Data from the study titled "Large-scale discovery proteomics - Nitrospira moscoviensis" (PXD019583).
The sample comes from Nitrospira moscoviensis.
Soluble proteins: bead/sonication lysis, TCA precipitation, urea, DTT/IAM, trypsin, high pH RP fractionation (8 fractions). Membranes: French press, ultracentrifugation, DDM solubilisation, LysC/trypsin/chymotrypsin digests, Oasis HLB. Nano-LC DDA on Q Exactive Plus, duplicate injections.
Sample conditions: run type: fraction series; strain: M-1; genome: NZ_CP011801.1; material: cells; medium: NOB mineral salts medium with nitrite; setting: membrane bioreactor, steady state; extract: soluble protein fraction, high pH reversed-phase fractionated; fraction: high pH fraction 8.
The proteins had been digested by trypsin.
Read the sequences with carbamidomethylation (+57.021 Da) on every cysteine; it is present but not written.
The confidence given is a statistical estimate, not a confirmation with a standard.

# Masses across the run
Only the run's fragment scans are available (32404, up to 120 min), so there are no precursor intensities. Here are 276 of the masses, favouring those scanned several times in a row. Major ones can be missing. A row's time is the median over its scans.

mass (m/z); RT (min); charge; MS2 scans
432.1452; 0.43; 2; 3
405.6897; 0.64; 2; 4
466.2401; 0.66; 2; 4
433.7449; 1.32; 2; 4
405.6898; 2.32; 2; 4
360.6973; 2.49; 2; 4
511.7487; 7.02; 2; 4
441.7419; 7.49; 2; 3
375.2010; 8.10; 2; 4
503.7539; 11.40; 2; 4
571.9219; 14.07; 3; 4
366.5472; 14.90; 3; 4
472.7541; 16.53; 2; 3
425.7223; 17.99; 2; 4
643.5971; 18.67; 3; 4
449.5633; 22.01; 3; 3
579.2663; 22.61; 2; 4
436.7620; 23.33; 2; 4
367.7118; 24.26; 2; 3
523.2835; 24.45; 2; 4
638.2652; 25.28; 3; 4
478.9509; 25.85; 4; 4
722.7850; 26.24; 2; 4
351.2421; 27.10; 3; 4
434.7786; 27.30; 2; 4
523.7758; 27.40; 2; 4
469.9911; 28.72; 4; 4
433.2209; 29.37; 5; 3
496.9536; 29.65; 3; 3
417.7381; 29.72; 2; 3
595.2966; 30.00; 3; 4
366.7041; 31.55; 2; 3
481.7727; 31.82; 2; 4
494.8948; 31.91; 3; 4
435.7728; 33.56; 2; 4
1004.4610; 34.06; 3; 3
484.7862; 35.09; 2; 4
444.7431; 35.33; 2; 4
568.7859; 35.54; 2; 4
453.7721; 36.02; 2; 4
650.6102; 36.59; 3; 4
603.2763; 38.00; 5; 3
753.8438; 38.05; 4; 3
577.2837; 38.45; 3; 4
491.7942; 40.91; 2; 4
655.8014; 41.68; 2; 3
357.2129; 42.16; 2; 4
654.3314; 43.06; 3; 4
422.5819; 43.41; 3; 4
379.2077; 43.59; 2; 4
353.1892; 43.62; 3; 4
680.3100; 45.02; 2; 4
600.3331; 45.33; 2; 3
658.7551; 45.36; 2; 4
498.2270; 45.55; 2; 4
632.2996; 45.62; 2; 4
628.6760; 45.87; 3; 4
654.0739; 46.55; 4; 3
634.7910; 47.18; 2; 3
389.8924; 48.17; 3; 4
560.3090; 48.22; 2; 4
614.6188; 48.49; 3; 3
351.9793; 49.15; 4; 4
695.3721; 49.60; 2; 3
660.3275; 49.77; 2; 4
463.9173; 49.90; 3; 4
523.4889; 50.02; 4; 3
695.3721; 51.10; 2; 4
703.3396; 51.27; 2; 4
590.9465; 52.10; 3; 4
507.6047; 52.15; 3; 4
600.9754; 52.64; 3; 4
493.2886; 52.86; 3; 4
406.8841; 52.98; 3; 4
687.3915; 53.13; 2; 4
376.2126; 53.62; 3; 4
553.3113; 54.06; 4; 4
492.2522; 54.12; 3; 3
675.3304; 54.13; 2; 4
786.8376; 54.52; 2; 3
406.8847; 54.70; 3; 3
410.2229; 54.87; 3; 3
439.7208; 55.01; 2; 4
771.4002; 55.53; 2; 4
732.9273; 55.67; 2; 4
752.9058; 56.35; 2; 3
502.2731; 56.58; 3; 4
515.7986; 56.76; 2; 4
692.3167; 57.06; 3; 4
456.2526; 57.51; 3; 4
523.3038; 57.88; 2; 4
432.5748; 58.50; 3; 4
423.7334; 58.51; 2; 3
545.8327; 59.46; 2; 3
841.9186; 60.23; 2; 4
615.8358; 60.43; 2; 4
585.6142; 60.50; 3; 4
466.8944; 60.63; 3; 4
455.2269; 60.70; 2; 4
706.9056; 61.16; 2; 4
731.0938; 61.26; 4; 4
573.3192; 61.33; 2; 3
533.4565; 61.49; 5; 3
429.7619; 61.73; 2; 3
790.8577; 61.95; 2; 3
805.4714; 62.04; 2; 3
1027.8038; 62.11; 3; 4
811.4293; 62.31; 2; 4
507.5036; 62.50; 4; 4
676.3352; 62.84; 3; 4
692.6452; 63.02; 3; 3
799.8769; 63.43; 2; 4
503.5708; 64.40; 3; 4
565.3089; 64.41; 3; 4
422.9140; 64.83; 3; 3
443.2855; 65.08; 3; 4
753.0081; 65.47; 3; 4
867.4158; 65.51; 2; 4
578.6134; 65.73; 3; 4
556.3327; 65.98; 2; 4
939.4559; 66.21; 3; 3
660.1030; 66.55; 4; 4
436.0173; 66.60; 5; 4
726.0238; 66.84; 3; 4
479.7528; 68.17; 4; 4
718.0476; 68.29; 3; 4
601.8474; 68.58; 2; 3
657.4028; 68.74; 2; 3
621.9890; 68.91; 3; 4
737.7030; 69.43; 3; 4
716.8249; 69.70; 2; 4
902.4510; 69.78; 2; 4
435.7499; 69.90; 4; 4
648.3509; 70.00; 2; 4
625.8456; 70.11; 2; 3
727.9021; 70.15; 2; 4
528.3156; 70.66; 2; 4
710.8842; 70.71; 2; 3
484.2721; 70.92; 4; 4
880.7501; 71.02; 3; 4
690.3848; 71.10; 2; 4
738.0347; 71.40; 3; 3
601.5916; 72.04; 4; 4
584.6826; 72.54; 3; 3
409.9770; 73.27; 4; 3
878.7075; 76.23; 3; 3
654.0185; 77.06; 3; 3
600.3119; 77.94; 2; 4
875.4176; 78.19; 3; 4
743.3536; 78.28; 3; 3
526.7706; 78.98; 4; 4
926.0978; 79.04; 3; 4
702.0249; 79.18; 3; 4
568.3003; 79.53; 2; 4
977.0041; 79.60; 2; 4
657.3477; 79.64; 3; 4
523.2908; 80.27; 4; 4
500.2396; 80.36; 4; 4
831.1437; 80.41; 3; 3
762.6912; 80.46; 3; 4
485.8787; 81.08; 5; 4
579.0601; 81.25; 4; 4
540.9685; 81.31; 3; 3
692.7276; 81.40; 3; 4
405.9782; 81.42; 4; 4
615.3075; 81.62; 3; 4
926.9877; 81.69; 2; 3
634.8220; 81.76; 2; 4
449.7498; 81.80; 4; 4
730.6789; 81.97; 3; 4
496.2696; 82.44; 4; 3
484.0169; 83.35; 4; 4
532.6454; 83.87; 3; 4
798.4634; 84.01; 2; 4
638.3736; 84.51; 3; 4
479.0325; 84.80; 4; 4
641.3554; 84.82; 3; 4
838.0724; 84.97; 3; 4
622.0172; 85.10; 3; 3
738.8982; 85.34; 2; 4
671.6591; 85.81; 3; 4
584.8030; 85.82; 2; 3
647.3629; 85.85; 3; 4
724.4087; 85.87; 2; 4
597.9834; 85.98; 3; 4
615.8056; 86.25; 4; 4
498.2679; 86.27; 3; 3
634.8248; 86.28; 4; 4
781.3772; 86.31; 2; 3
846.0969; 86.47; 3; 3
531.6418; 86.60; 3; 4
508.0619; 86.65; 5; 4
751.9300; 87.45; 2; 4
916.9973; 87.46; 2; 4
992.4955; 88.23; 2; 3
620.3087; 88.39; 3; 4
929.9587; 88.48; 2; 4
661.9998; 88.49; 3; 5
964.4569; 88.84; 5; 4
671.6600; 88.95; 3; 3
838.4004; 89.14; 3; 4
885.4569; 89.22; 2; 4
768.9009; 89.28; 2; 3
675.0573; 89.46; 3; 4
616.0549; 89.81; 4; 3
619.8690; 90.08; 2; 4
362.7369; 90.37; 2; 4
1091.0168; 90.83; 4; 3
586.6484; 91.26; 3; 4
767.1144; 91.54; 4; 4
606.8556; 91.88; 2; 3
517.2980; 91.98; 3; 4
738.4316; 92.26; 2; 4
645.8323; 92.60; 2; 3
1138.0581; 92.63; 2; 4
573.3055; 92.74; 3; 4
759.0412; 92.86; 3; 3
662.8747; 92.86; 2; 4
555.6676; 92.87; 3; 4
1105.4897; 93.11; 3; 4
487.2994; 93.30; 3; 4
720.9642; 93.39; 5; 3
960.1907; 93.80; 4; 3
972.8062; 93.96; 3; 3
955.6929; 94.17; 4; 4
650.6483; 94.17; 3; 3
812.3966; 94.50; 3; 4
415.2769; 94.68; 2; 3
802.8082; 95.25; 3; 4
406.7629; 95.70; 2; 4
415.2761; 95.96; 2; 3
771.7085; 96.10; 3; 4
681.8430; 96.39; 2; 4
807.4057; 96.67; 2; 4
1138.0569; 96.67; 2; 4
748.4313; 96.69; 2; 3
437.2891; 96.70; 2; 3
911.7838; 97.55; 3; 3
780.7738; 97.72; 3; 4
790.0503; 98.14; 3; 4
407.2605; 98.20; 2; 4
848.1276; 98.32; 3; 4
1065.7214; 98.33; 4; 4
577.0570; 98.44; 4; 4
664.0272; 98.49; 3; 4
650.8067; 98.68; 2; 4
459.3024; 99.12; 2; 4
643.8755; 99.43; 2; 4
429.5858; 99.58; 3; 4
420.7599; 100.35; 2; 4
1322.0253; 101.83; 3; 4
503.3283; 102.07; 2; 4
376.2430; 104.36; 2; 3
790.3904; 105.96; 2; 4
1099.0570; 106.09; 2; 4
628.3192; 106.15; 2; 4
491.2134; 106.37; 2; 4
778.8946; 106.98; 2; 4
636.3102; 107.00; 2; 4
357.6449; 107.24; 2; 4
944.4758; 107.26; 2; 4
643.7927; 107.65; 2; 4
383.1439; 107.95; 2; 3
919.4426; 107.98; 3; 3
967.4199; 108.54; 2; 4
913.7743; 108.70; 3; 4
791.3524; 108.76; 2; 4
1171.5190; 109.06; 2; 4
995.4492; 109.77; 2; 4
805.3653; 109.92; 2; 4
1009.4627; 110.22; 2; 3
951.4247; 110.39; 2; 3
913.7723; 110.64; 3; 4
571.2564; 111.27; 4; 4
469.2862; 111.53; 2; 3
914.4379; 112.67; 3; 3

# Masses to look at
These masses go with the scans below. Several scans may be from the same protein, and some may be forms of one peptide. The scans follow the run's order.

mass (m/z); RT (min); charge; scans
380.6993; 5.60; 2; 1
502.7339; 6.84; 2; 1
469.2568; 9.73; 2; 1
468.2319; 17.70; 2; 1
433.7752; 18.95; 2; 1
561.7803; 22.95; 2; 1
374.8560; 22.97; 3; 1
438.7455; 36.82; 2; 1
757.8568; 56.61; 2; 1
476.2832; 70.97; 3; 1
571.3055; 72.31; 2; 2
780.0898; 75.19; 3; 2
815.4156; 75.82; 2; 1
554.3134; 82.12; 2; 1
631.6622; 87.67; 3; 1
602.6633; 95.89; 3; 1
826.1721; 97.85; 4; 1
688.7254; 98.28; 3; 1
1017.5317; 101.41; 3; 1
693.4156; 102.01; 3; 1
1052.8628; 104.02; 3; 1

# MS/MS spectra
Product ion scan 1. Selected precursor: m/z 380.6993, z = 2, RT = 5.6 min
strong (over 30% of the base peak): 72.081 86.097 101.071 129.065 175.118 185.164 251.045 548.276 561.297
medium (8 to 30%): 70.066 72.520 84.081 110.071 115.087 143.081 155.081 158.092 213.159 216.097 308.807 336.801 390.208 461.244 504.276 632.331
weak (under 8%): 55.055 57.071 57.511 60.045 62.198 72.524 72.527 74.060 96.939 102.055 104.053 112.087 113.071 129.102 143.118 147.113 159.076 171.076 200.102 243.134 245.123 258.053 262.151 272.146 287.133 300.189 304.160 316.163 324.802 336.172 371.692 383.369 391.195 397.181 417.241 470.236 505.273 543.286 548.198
Top candidate: GAAGSLER (99%)
Source protein: Type I restriction enzyme endonuclease subunit (NITMOv2_1464, A0A0K2GA96)
Peaks accounted for: Imm-S (60.05); Imm-L/I (86.10); a(2)+ (101.07); Imm-E (102.06); Imm-R-NH3 (112.09); b(2)+ (129.07); y(1)-NH3+ (158.09); y(1)+ (175.12); b(3)+ (200.10); int(AGS) (216.10); y(5)-H2O++ (272.15); y(2)-NH3+ (287.13); y(2)+ (304.16); precursor-H2O++ (371.69); y(3)+ (417.24); y(4)+ (504.28); y(5)-H2O+ (543.29); y(5)+ (561.30); y(6)+ (632.33)
Likely co-fragmented peptide: VLSAGASR (2+, m/z 380.72): b(2)+ (213.16); y(2)+ (262.15); b(3)+ (300.19); y(4)+ (390.21); y(5)+ (461.24); y(6)+ (548.28)

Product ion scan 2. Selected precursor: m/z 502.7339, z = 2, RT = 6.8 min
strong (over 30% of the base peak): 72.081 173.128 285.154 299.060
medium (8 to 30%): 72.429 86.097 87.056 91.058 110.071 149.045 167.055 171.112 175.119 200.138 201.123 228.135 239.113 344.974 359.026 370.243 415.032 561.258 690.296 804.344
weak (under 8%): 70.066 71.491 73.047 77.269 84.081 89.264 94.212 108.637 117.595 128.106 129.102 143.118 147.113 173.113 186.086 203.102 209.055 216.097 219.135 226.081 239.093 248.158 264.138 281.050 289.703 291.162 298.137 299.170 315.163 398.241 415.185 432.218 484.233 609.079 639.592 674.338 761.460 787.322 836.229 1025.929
Top candidate: SLNEEQER (99%)
Source protein: Type I restriction enzyme endonuclease subunit (NITMOv2_1464, A0A0K2GA96)
Peaks accounted for: Imm-L/I (86.10); Imm-N (87.06); a(2)+ (173.13); y(1)+ (175.12); b(2)+ (201.12); b(3)-NH3+ (298.14); b(3)+ (315.16); y(3)-NH3+ (415.19); y(3)+ (432.22); y(4)+ (561.26); y(5)+ (690.30); y(6)-NH3+ (787.32); y(6)+ (804.34)

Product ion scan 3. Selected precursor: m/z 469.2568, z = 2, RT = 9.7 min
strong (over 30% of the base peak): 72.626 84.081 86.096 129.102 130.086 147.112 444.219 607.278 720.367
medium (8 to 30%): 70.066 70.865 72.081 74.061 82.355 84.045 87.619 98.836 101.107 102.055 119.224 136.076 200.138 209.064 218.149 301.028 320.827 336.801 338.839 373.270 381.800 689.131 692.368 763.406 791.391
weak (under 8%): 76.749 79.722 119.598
Top candidate: TRADYLAK (99%)
Source protein: Type I restriction enzyme endonuclease subunit (NITMOv2_1464, A0A0K2GA96)
Peaks accounted for: a(1)+ (74.06); Imm-K-NH3 (84.08); Imm-L/I (86.10); Imm-K (101.11); y(1)-H2O+ (129.10); y(1)-NH3+ (130.09); Imm-Y (136.08); y(1)+ (147.11); y(2)-H2O+ (200.14); y(2)+ (218.15); b(4)+ (444.22); b(5)+ (607.28); a(6)+ (692.37); b(6)+ (720.37); a(7)+ (763.41); b(7)+ (791.39)

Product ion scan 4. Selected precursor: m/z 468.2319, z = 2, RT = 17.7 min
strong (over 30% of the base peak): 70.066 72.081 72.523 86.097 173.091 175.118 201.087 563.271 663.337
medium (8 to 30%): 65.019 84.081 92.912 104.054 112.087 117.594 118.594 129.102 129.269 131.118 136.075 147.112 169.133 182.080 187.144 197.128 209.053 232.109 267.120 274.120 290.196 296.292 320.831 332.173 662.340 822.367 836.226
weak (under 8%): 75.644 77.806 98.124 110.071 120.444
Top candidate: ICVTATDR (99%)
Source protein: Uncharacterized protein (NITMOv2_4307, A0A0K2GI88)
Peaks accounted for: Imm-V (72.08); Imm-L/I (86.10); y(1)+ (175.12); b(2)+ (274.12); y(5)+ (563.27); y(6)+ (662.34); y(7)+ (822.37)

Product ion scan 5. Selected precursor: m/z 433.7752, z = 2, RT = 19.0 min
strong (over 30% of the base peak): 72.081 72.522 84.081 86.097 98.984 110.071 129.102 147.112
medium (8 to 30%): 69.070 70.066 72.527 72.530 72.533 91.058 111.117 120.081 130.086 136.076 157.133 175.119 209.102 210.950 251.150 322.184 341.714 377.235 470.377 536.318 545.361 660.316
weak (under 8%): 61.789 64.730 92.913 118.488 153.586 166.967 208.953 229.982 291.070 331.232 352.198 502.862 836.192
Top candidate: IAHLTALK (98%)
Source protein: Chlorite dismutase (cld1, A0A0K2GA28)
Peaks accounted for: Imm-K-NH3 (84.08); Imm-L/I (86.10); Imm-H (110.07); y(1)-H2O+ (129.10); y(1)-NH3+ (130.09); y(1)+ (147.11); a(2)+ (157.13); b(3)+ (322.18); y(3)+ (331.23); y(6)++ (341.71); int(HLT) (352.20); y(7)++ (377.24); b(5)+ (536.32); y(5)+ (545.36)

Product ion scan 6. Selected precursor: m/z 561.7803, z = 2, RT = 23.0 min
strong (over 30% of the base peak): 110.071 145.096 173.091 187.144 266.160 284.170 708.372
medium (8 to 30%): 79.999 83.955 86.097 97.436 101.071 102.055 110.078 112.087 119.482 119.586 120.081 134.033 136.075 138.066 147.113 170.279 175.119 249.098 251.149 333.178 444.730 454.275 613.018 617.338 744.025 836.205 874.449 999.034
Top candidate: TAEGFYAVHK (99%)
Source protein: Nucleoside diphosphate kinase (ndk, A0A0K2GCA5)
Peaks accounted for: Imm-E (102.06); Imm-H (110.07); Imm-F (120.08); Imm-Y (136.08); a(2)+ (145.10); y(1)+ (147.11); b(2)+ (173.09); y(2)-H2O+ (266.16); y(2)+ (284.17); y(4)+ (454.28); y(5)+ (617.34)

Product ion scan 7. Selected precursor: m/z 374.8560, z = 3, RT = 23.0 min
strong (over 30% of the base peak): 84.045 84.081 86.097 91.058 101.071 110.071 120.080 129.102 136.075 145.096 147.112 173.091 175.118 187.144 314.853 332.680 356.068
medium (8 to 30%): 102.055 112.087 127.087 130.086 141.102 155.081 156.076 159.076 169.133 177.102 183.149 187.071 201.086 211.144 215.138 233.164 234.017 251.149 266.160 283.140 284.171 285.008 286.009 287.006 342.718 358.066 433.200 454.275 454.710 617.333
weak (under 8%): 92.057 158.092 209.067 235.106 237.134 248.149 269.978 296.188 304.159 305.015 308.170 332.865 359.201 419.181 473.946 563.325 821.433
The same neutral mass as scan 6, at another charge and at about the same time. Shared peaks include scan 6's b(2)+, y(1)+, y(2)+, y(4)+ and y(5)+.
Top candidate: TAEGFYAVHK (99%)
Source protein: Nucleoside diphosphate kinase (ndk, A0A0K2GCA5)
Peaks accounted for: Imm-E-H2O (84.05); Imm-K-NH3 (84.08); Imm-E (102.06); Imm-H (110.07); Imm-F (120.08); y(1)-H2O+ (129.10); y(1)-NH3+ (130.09); Imm-Y (136.08); a(2)+ (145.10); y(1)+ (147.11); b(2)-H2O+ (155.08); b(2)+ (173.09); y(2)-H2O+ (266.16); y(2)+ (284.17); int(AVH) (308.17); y(4)+ (454.28); y(5)+ (617.33); y(7)+ (821.43)

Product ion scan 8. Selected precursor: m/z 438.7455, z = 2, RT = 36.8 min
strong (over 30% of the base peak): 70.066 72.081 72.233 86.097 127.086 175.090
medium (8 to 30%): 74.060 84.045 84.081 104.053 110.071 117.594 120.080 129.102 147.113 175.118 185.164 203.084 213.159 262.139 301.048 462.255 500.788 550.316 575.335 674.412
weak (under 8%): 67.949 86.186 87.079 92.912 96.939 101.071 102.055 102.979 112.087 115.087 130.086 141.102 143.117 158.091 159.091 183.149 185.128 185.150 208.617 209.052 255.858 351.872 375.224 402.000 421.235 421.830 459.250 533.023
Top candidate: AMVISIDK (99%)
Source protein: Type I restriction enzyme endonuclease subunit (NITMOv2_1464, A0A0K2GA96)
Peaks accounted for: Imm-V (72.08); Imm-K-NH3 (84.08); Imm-L/I (86.10); Imm-M (104.05); y(1)-H2O+ (129.10); y(1)-NH3+ (130.09); y(1)+ (147.11); a(2)+ (175.09); int(VI-CO) (185.16); b(2)+ (203.08); int(VI) (213.16); y(2)+ (262.14); y(3)+ (375.22); y(4)+ (462.26); y(5)+ (575.34); y(6)+ (674.41)

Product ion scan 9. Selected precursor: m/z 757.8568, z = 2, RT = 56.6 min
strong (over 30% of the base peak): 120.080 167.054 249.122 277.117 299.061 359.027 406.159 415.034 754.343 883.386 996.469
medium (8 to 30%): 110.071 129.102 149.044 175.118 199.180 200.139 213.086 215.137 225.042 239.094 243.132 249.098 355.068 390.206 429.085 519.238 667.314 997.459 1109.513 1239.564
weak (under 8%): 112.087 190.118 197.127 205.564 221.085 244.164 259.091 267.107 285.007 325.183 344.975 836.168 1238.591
Top candidate: FEELIESYNAGSR (99%)
Source protein: Type I restriction enzyme endonuclease subunit (NITMOv2_1464, A0A0K2GA96)
Peaks accounted for: Imm-R-NH3 (112.09); Imm-F (120.08); y(1)+ (175.12); int(EL-CO) (215.14); int(EL) (243.13); a(2)+ (249.12); int(EE) (259.09); b(2)+ (277.12); y(4)+ (390.21); b(3)+ (406.16); b(4)+ (519.24); y(6)+ (667.31); y(7)+ (754.34); y(8)+ (883.39); y(9)+ (996.47); y(11)+ (1238.59)

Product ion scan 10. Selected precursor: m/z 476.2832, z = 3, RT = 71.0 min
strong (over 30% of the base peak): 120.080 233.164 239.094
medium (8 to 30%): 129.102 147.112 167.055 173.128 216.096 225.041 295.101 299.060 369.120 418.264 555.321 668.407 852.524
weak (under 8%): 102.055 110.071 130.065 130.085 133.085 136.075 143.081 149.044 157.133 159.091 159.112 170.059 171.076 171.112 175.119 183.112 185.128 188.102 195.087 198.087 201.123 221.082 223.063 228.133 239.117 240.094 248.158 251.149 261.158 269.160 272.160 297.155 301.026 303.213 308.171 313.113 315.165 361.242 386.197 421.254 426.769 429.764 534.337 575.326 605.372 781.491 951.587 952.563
Top candidate: FLNTVAILHGLTK (99%)
Source protein: Chlorite dismutase (cld1, A0A0K2GA28)
Peaks accounted for: Imm-H (110.07); Imm-F (120.08); y(1)-H2O+ (129.10); y(1)-NH3+ (130.09); y(1)+ (147.11); int(AI-CO) (157.13); int(VA) (171.11); int(AI) (185.13); int(NT-CO) (188.10); int(HG) (195.09); int(NT-H2O) (198.09); y(4)-NH3++ (201.12); int(NT) (216.10); int(LN) (228.13); a(2)+ (233.16); y(2)+ (248.16); int(LH) (251.15); b(2)+ (261.16); y(5)-H2O++ (269.16); int(TVA) (272.16); int(NTV-H2O) (297.16); int(LHG) (308.17); int(NTV) (315.17); y(3)+ (361.24); y(4)+ (418.26); int(ILHG) (421.25); y(8)++ (426.77); y(5)+ (555.32); y(6)+ (668.41); y(7)+ (781.49); y(8)+ (852.52); y(9)+ (951.59)

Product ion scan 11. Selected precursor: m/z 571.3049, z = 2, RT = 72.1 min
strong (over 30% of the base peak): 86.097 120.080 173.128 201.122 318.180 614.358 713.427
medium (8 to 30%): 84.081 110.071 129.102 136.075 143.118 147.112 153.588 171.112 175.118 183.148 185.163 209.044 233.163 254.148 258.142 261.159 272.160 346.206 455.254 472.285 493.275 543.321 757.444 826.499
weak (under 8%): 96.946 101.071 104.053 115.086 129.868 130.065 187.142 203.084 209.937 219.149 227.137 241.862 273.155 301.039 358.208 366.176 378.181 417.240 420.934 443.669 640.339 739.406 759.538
Top candidate: SLAMVFFAQK (99%)
Source protein: Type I restriction enzyme endonuclease subunit (NITMOv2_1464, A0A0K2GA96)
Peaks accounted for: Imm-K-NH3 (84.08); Imm-L/I (86.10); Imm-Q (101.07); Imm-M (104.05); Imm-F (120.08); y(1)-H2O+ (129.10); y(1)+ (147.11); a(2)+ (173.13); b(2)+ (201.12); int(AM) (203.08); b(3)-H2O+ (254.15); y(2)-NH3+ (258.14); b(3)+ (272.16); y(3)+ (346.21); int(MVF) (378.18); y(4)+ (493.28); y(5)+ (640.34); y(6)+ (739.41)

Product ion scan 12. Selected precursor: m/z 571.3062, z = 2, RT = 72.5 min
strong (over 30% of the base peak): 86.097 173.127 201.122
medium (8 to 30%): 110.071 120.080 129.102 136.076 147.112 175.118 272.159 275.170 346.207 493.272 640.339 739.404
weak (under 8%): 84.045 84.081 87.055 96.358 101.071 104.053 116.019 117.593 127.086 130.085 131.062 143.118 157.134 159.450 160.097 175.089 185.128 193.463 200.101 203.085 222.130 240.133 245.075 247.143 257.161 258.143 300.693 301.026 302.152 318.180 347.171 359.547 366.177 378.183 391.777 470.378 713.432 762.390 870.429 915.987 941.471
Same precursor as scan 11 and at about the same time. The peaks in common include scan 11's b(2)+, b(3)+, y(1)+, y(3)+, y(4)+, y(5)+ and y(6)+.
Top candidate: SLAMVFFAQK (99%)
Source protein: Type I restriction enzyme endonuclease subunit (NITMOv2_1464, A0A0K2GA96)
Peaks accounted for: Imm-Q-NH3 (84.05); Imm-K-NH3 (84.08); Imm-L/I (86.10); Imm-Q (101.07); Imm-M (104.05); Imm-F (120.08); y(1)-H2O+ (129.10); y(1)-NH3+ (130.09); y(1)+ (147.11); int(LA-CO) (157.13); a(2)+ (173.13); int(AM-CO) (175.09); int(LA) (185.13); int(AQ) (200.10); b(2)+ (201.12); int(AM) (203.09); int(VF) (247.14); y(2)-H2O+ (257.16); y(2)-NH3+ (258.14); b(3)+ (272.16); y(2)+ (275.17); int(AMV) (302.15); y(3)+ (346.21); int(FAQ) (347.17); int(FFA) (366.18); int(MVF) (378.18); y(4)+ (493.27); y(5)+ (640.34); y(6)+ (739.40); y(8)+ (941.47)

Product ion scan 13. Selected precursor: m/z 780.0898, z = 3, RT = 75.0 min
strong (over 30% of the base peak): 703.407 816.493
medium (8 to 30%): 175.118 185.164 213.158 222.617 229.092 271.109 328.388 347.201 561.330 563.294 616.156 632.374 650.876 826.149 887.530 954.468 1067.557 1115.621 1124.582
Top candidate: VLSQNHQFLGVNNAIAATLTAR (99%)
Source protein: Type I restriction enzyme endonuclease subunit (NITMOv2_1464, A0A0K2GA96)
Peaks accounted for: y(1)+ (175.12); a(2)+ (185.16); b(2)+ (213.16); int(NN) (229.09); y(3)+ (347.20); y(5)+ (561.33); y(6)+ (632.37); y(7)+ (703.41); y(8)+ (816.49); y(9)+ (887.53); b(8)+ (954.47); b(9)+ (1067.56); y(11)+ (1115.62); b(10)+ (1124.58)

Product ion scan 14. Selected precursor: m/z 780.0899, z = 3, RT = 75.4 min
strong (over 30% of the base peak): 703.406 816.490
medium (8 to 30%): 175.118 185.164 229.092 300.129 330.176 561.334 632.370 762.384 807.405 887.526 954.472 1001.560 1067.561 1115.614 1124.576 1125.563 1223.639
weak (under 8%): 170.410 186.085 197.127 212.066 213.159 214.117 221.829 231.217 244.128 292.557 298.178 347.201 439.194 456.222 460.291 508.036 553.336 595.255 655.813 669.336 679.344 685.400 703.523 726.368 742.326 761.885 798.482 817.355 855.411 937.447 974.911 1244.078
The same precursor as scan 13 and at about the same time. The peaks in common include scan 13's y(1)+, y(3)+, y(5)+, y(6)+, y(7)+, y(8)+, y(9)+ and y(11)+.
Top candidate: VLSQNHQFLGVNNAIAATLTAR (99%)
Source protein: Type I restriction enzyme endonuclease subunit (NITMOv2_1464, A0A0K2GA96)
Peaks accounted for: y(1)+ (175.12); a(2)+ (185.16); int(NA) (186.09); b(2)+ (213.16); int(VN) (214.12); int(NN) (229.09); int(AAT) (244.13); int(NNA) (300.13); y(3)-NH3+ (330.18); y(3)+ (347.20); y(5)+ (561.33); y(6)+ (632.37); b(6)+ (679.34); y(7)-H2O+ (685.40); y(7)+ (703.41); b(13)++ (726.37); b(14)++ (761.89); b(14)++ iso1 (762.38); y(8)-H2O+ (798.48); b(7)+ (807.41); y(8)+ (816.49); y(9)+ (887.53); b(8)-NH3+ (937.45); b(8)+ (954.47); y(10)+ (1001.56); b(9)+ (1067.56); y(11)+ (1115.61); b(10)+ (1124.58); b(11)+ (1223.64)

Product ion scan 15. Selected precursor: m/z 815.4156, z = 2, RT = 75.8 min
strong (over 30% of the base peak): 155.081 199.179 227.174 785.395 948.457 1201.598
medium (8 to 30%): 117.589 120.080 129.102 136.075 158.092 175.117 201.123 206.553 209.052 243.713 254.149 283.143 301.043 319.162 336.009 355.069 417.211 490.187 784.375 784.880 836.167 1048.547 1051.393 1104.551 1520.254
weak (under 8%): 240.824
Top candidate: LLSDPGVYGTFAAYR (90%)
Source protein: Chlorite dismutase (cld1, A0A0K2GA28)
Peaks accounted for: Imm-F (120.08); Imm-Y (136.08); int(PG) (155.08); y(1)-NH3+ (158.09); y(1)+ (175.12); a(2)+ (199.18); int(LS) (201.12); b(2)+ (227.17); int(PGV) (254.15); int(PGVY) (417.21); y(7)+ (785.40); y(8)+ (948.46); y(10)+ (1104.55); y(11)+ (1201.60)

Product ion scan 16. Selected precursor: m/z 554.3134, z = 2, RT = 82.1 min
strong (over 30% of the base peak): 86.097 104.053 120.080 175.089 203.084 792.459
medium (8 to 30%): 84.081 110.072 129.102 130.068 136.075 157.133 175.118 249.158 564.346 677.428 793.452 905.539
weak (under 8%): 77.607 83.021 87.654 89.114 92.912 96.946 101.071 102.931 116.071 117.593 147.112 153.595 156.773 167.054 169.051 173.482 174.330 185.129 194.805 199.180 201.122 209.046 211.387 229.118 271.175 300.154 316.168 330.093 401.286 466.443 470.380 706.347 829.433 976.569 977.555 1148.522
Top candidate: MAIDLYLLR (99%)
Source protein: Chlorite dismutase (cld1, A0A0K2GA28)
Peaks accounted for: Imm-L/I (86.10); Imm-M (104.05); Imm-Y (136.08); int(AI-CO) (157.13); a(2)+ (175.09); y(1)+ (175.12); int(AI) (185.13); int(ID-CO) (201.12); b(2)+ (203.08); int(ID) (229.12); y(2)-NH3+ (271.18); int(AID) (300.15); b(3)+ (316.17); y(3)+ (401.29); y(4)+ (564.35); y(5)+ (677.43); y(6)+ (792.46); y(7)+ (905.54); y(8)+ (976.57)

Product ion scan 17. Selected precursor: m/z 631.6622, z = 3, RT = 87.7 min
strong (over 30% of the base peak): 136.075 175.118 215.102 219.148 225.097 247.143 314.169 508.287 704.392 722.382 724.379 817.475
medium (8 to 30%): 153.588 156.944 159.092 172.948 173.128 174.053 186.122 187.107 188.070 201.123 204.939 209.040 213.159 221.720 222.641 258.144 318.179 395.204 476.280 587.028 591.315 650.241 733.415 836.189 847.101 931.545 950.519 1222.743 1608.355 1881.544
Top candidate: HSGLIVDYANVFTSLEK (90%)
Source protein: Type I restriction enzyme endonuclease subunit (NITMOv2_1464, A0A0K2GA96)
Peaks accounted for: Imm-Y (136.08); b(2)+ (225.10); y(2)-H2O+ (258.14); b(4)+ (395.20); b(5)+ (508.29); b(7)+ (722.38); y(6)+ (724.38)

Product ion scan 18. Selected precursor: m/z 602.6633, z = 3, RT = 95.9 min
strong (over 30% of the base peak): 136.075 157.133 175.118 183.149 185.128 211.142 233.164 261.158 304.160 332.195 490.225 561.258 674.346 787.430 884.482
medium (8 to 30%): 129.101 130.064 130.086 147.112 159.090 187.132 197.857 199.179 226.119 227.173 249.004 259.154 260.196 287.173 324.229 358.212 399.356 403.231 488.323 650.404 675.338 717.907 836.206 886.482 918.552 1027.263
Top candidate: ALFLAFTGTPLIAGEER (99%)
Source protein: Type I restriction enzyme endonuclease subunit (NITMOv2_1464, A0A0K2GA96)
Peaks accounted for: a(2)+ (157.13); y(1)+ (175.12); int(PL-CO) (183.15); b(2)+ (185.13); int(LI-CO) (199.18); int(PL) (211.14); int(LI) (227.17); int(LF-CO) (233.16); int(LF) (261.16); y(2)+ (304.16); int(PLI) (324.23); b(3)+ (332.20); y(4)+ (490.23); y(5)+ (561.26); y(6)+ (674.35); y(7)+ (787.43); y(8)+ (884.48)

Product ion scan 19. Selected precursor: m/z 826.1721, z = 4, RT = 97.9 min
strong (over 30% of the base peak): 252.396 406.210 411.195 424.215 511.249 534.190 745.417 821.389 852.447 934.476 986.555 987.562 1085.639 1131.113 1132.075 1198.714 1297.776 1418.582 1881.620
Top candidate: ARPFFDSLCSFM[Oxidation]SSGPSLVLVLQGDNAIKK at M+1 (60%)
Source protein: Nucleoside diphosphate kinase (ndk, A0A0K2GCA5), if the peptide is right
Peaks accounted for: b(7)++ (411.20); y(7)+ (745.42); b(7)+ (821.39); b(8)+ (934.48); y(9)+ (986.56); y(9)+ iso1 (987.56); y(10)+ (1085.64); y(11)+ (1198.71); y(12)+ (1297.78)

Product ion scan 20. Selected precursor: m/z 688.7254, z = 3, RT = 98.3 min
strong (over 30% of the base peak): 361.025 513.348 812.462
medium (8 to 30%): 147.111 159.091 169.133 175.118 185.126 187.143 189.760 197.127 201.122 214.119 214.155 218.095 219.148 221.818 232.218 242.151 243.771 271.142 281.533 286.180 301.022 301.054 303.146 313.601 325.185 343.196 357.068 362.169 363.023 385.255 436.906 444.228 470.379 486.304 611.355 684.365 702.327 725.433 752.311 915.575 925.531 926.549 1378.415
Top candidate: LTQIAEAVEALISPDPLRK (90%)
Source protein: Type I restriction enzyme endonuclease subunit (NITMOv2_1464, A0A0K2GA96)
Peaks accounted for: y(1)+ (147.11); a(2)+ (187.14); b(2)-H2O+ (197.13); b(3)-H2O+ (325.19); b(3)+ (343.20); y(4)+ (513.35); y(5)-NH3+ (611.36); y(6)+ (725.43); y(7)+ (812.46); y(8)+ (925.53)

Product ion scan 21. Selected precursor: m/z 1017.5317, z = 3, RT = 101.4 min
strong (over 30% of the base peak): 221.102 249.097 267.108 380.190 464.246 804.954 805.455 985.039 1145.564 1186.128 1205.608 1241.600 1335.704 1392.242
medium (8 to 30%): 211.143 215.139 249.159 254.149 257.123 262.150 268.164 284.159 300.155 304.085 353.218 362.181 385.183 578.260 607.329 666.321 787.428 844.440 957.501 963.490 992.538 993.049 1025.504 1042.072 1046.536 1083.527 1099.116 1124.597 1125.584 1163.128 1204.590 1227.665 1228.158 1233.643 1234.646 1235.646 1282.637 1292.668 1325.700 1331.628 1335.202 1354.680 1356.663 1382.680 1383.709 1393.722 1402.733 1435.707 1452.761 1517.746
Top candidate: EHLSEEELVIFDILTRPAPELSVQER at M+1 (90%)
Source protein: Type I restriction enzyme endonuclease subunit (NITMOv2_1464, A0A0K2GA96)
Peaks accounted for: b(2)-H2O+ (249.10); b(2)+ (267.11); b(3)-H2O+ (362.18); b(3)+ (380.19); b(5)-H2O+ (578.26); y(14)++ (804.95); y(14)++ iso1 (805.46); y(8)+ (957.50); y(17)++ (992.54); y(17)++ iso1 (993.05); y(18)++ (1042.07); y(10)+ (1125.58); y(20)++ (1163.13); y(21)++ (1227.67); y(21)++ iso1 (1228.16); y(23)++ (1335.70); y(24)-NH3++ (1383.71); y(24)++ (1392.24)

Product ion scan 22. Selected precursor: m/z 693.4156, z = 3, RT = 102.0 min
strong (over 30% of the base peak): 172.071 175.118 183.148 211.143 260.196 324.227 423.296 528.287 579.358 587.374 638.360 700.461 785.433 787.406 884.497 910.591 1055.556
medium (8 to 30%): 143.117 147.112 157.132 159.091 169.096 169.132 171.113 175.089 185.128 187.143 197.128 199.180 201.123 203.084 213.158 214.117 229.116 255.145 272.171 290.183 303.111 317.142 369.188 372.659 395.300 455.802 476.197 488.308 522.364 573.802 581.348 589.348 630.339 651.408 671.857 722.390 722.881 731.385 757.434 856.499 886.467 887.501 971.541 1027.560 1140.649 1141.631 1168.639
Top candidate: RPDLVGFVNGLPLIVVELK (99%)
Source protein: Type I restriction enzyme endonuclease subunit (NITMOv2_1464, A0A0K2GA96)
Peaks accounted for: y(1)+ (147.11); y(2)+ (260.20); int(LPL) (324.23); b(3)+ (369.19); int(PLIV) (423.30); y(8)++ (455.80); y(4)+ (488.31); int(PLIVV) (522.36); b(10)++ (528.29); b(5)+ (581.35); y(5)+ (587.37); b(6)+ (638.36); int(PLIVVE) (651.41); y(6)+ (700.46); a(7)+ (757.43); b(7)+ (785.43); a(8)+ (856.50); b(8)+ (884.50); y(8)+ (910.59); a(10)+ (1027.56); b(10)+ (1055.56); a(11)+ (1140.65); b(11)+ (1168.64)

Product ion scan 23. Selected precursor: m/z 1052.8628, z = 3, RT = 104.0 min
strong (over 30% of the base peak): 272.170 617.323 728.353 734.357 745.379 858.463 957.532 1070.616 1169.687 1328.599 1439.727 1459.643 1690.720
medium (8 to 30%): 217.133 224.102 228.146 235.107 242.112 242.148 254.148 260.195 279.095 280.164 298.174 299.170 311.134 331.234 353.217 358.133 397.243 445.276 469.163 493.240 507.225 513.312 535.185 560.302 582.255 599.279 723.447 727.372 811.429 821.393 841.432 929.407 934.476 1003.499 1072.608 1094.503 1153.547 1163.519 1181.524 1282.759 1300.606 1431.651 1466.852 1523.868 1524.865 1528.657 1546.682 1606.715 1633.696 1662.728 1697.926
Top candidate: ARPFFDSLCSFMSSGPSLVLVLQGDNAIK (99%)
Source protein: Nucleoside diphosphate kinase (ndk, A0A0K2GCA5)
Peaks accounted for: int(SGP-H2O) (224.10); b(2)+ (228.15); int(SF) (235.11); int(SGP) (242.11); int(LQ) (242.15); y(2)+ (260.20); int(PSL-H2O) (280.16); int(PSL) (298.17); int(LQG) (299.17); y(3)+ (331.23); int(GDNA) (358.13); int(PSLV) (397.24); y(4)+ (445.28); int(PFFD) (507.23); y(5)+ (560.30); y(6)+ (617.32); y(7)-H2O+ (727.37); y(7)-NH3+ (728.35); b(6)+ (734.36); y(7)+ (745.38); b(7)+ (821.39); y(8)-NH3+ (841.43); y(8)+ (858.46); b(17)-NH3++ (929.41); b(8)+ (934.48); y(9)+ (957.53); y(10)+ (1070.62); b(9)+ (1094.50); a(10)+ (1153.55); b(10)-H2O+ (1163.52); y(11)+ (1169.69); b(10)+ (1181.52); y(12)+ (1282.76); a(11)+ (1300.61); b(11)+ (1328.60); a(12)+ (1431.65); b(12)+ (1459.64); y(14)+ (1466.85); y(15)+ (1523.87); y(15)+ iso1 (1524.87); b(13)-H2O+ (1528.66); b(13)+ (1546.68); b(14)+ (1633.70); a(15)+ (1662.73); b(15)+ (1690.72); y(17)+ (1697.93)

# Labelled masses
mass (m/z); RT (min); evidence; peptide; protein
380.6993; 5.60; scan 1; GAAGSLER; Type I restriction enzyme endonuclease subunit (A0A0K2GA96)
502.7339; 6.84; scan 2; SLNEEQER; Type I restriction enzyme endonuclease subunit (A0A0K2GA96)
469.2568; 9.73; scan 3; TRADYLAK; Type I restriction enzyme endonuclease subunit (A0A0K2GA96)
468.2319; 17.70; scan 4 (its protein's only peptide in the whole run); ICVTATDR; Uncharacterized protein (A0A0K2GI88) (rests on one peptide)
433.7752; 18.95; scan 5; IAHLTALK; cld1
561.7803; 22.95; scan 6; TAEGFYAVHK; ndk
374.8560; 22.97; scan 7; TAEGFYAVHK; ndk
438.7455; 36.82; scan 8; AMVISIDK; Type I restriction enzyme endonuclease subunit (A0A0K2GA96)
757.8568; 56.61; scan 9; FEELIESYNAGSR; Type I restriction enzyme endonuclease subunit (A0A0K2GA96)
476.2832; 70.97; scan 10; FLNTVAILHGLTK; cld1
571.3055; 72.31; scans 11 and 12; SLAMVFFAQK; Type I restriction enzyme endonuclease subunit (A0A0K2GA96)
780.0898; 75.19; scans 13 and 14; VLSQNHQFLGVNNAIAATLTAR; Type I restriction enzyme endonuclease subunit (A0A0K2GA96)
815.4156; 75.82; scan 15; LLSDPGVYGTFAAYR; cld1
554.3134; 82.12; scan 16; MAIDLYLLR; cld1
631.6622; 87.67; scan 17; HSGLIVDYANVFTSLEK; Type I restriction enzyme endonuclease subunit (A0A0K2GA96)
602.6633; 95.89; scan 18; ALFLAFTGTPLIAGEER; Type I restriction enzyme endonuclease subunit (A0A0K2GA96)
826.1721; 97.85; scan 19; ARPFFDSLCSFM[Oxidation]SSGPSLVLVLQGDNAIKK at M+1 (uncertain); ndk, if the peptide is right
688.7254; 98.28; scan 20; LTQIAEAVEALISPDPLRK; Type I restriction enzyme endonuclease subunit (A0A0K2GA96)
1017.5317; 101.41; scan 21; EHLSEEELVIFDILTRPAPELSVQER at M+1; Type I restriction enzyme endonuclease subunit (A0A0K2GA96)
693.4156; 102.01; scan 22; RPDLVGFVNGLPLIVVELK; Type I restriction enzyme endonuclease subunit (A0A0K2GA96)
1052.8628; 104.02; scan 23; ARPFFDSLCSFMSSGPSLVLVLQGDNAIK; ndk

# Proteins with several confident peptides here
- Scans 1, 2, 3, 8, 9, 11, 12, 13, 14, 17, 18, 20, 21 and 22: 12 peptides of Type I restriction enzyme endonuclease subunit (NITMOv2_1464, A0A0K2GA96). These scans cover residues 146-164, 265-286, 305-314, 420-436, 536-543, 690-706, 755-781, 907-927, 942-949 and 953-978 of its 1060 residues.
- Scans 5, 10, 15 and 16: 4 peptides of Chlorite dismutase (cld1, A0A0K2GA28). These scans cover residues 67-81, 95-102, 112-120 and 155-167 of its 297 residues.
- Scans 6, 7 and 23: 2 peptides of Nucleoside diphosphate kinase (ndk, A0A0K2GCA5). These scans cover residues 45-83 of its 139 residues. Scan 19 may belong here too.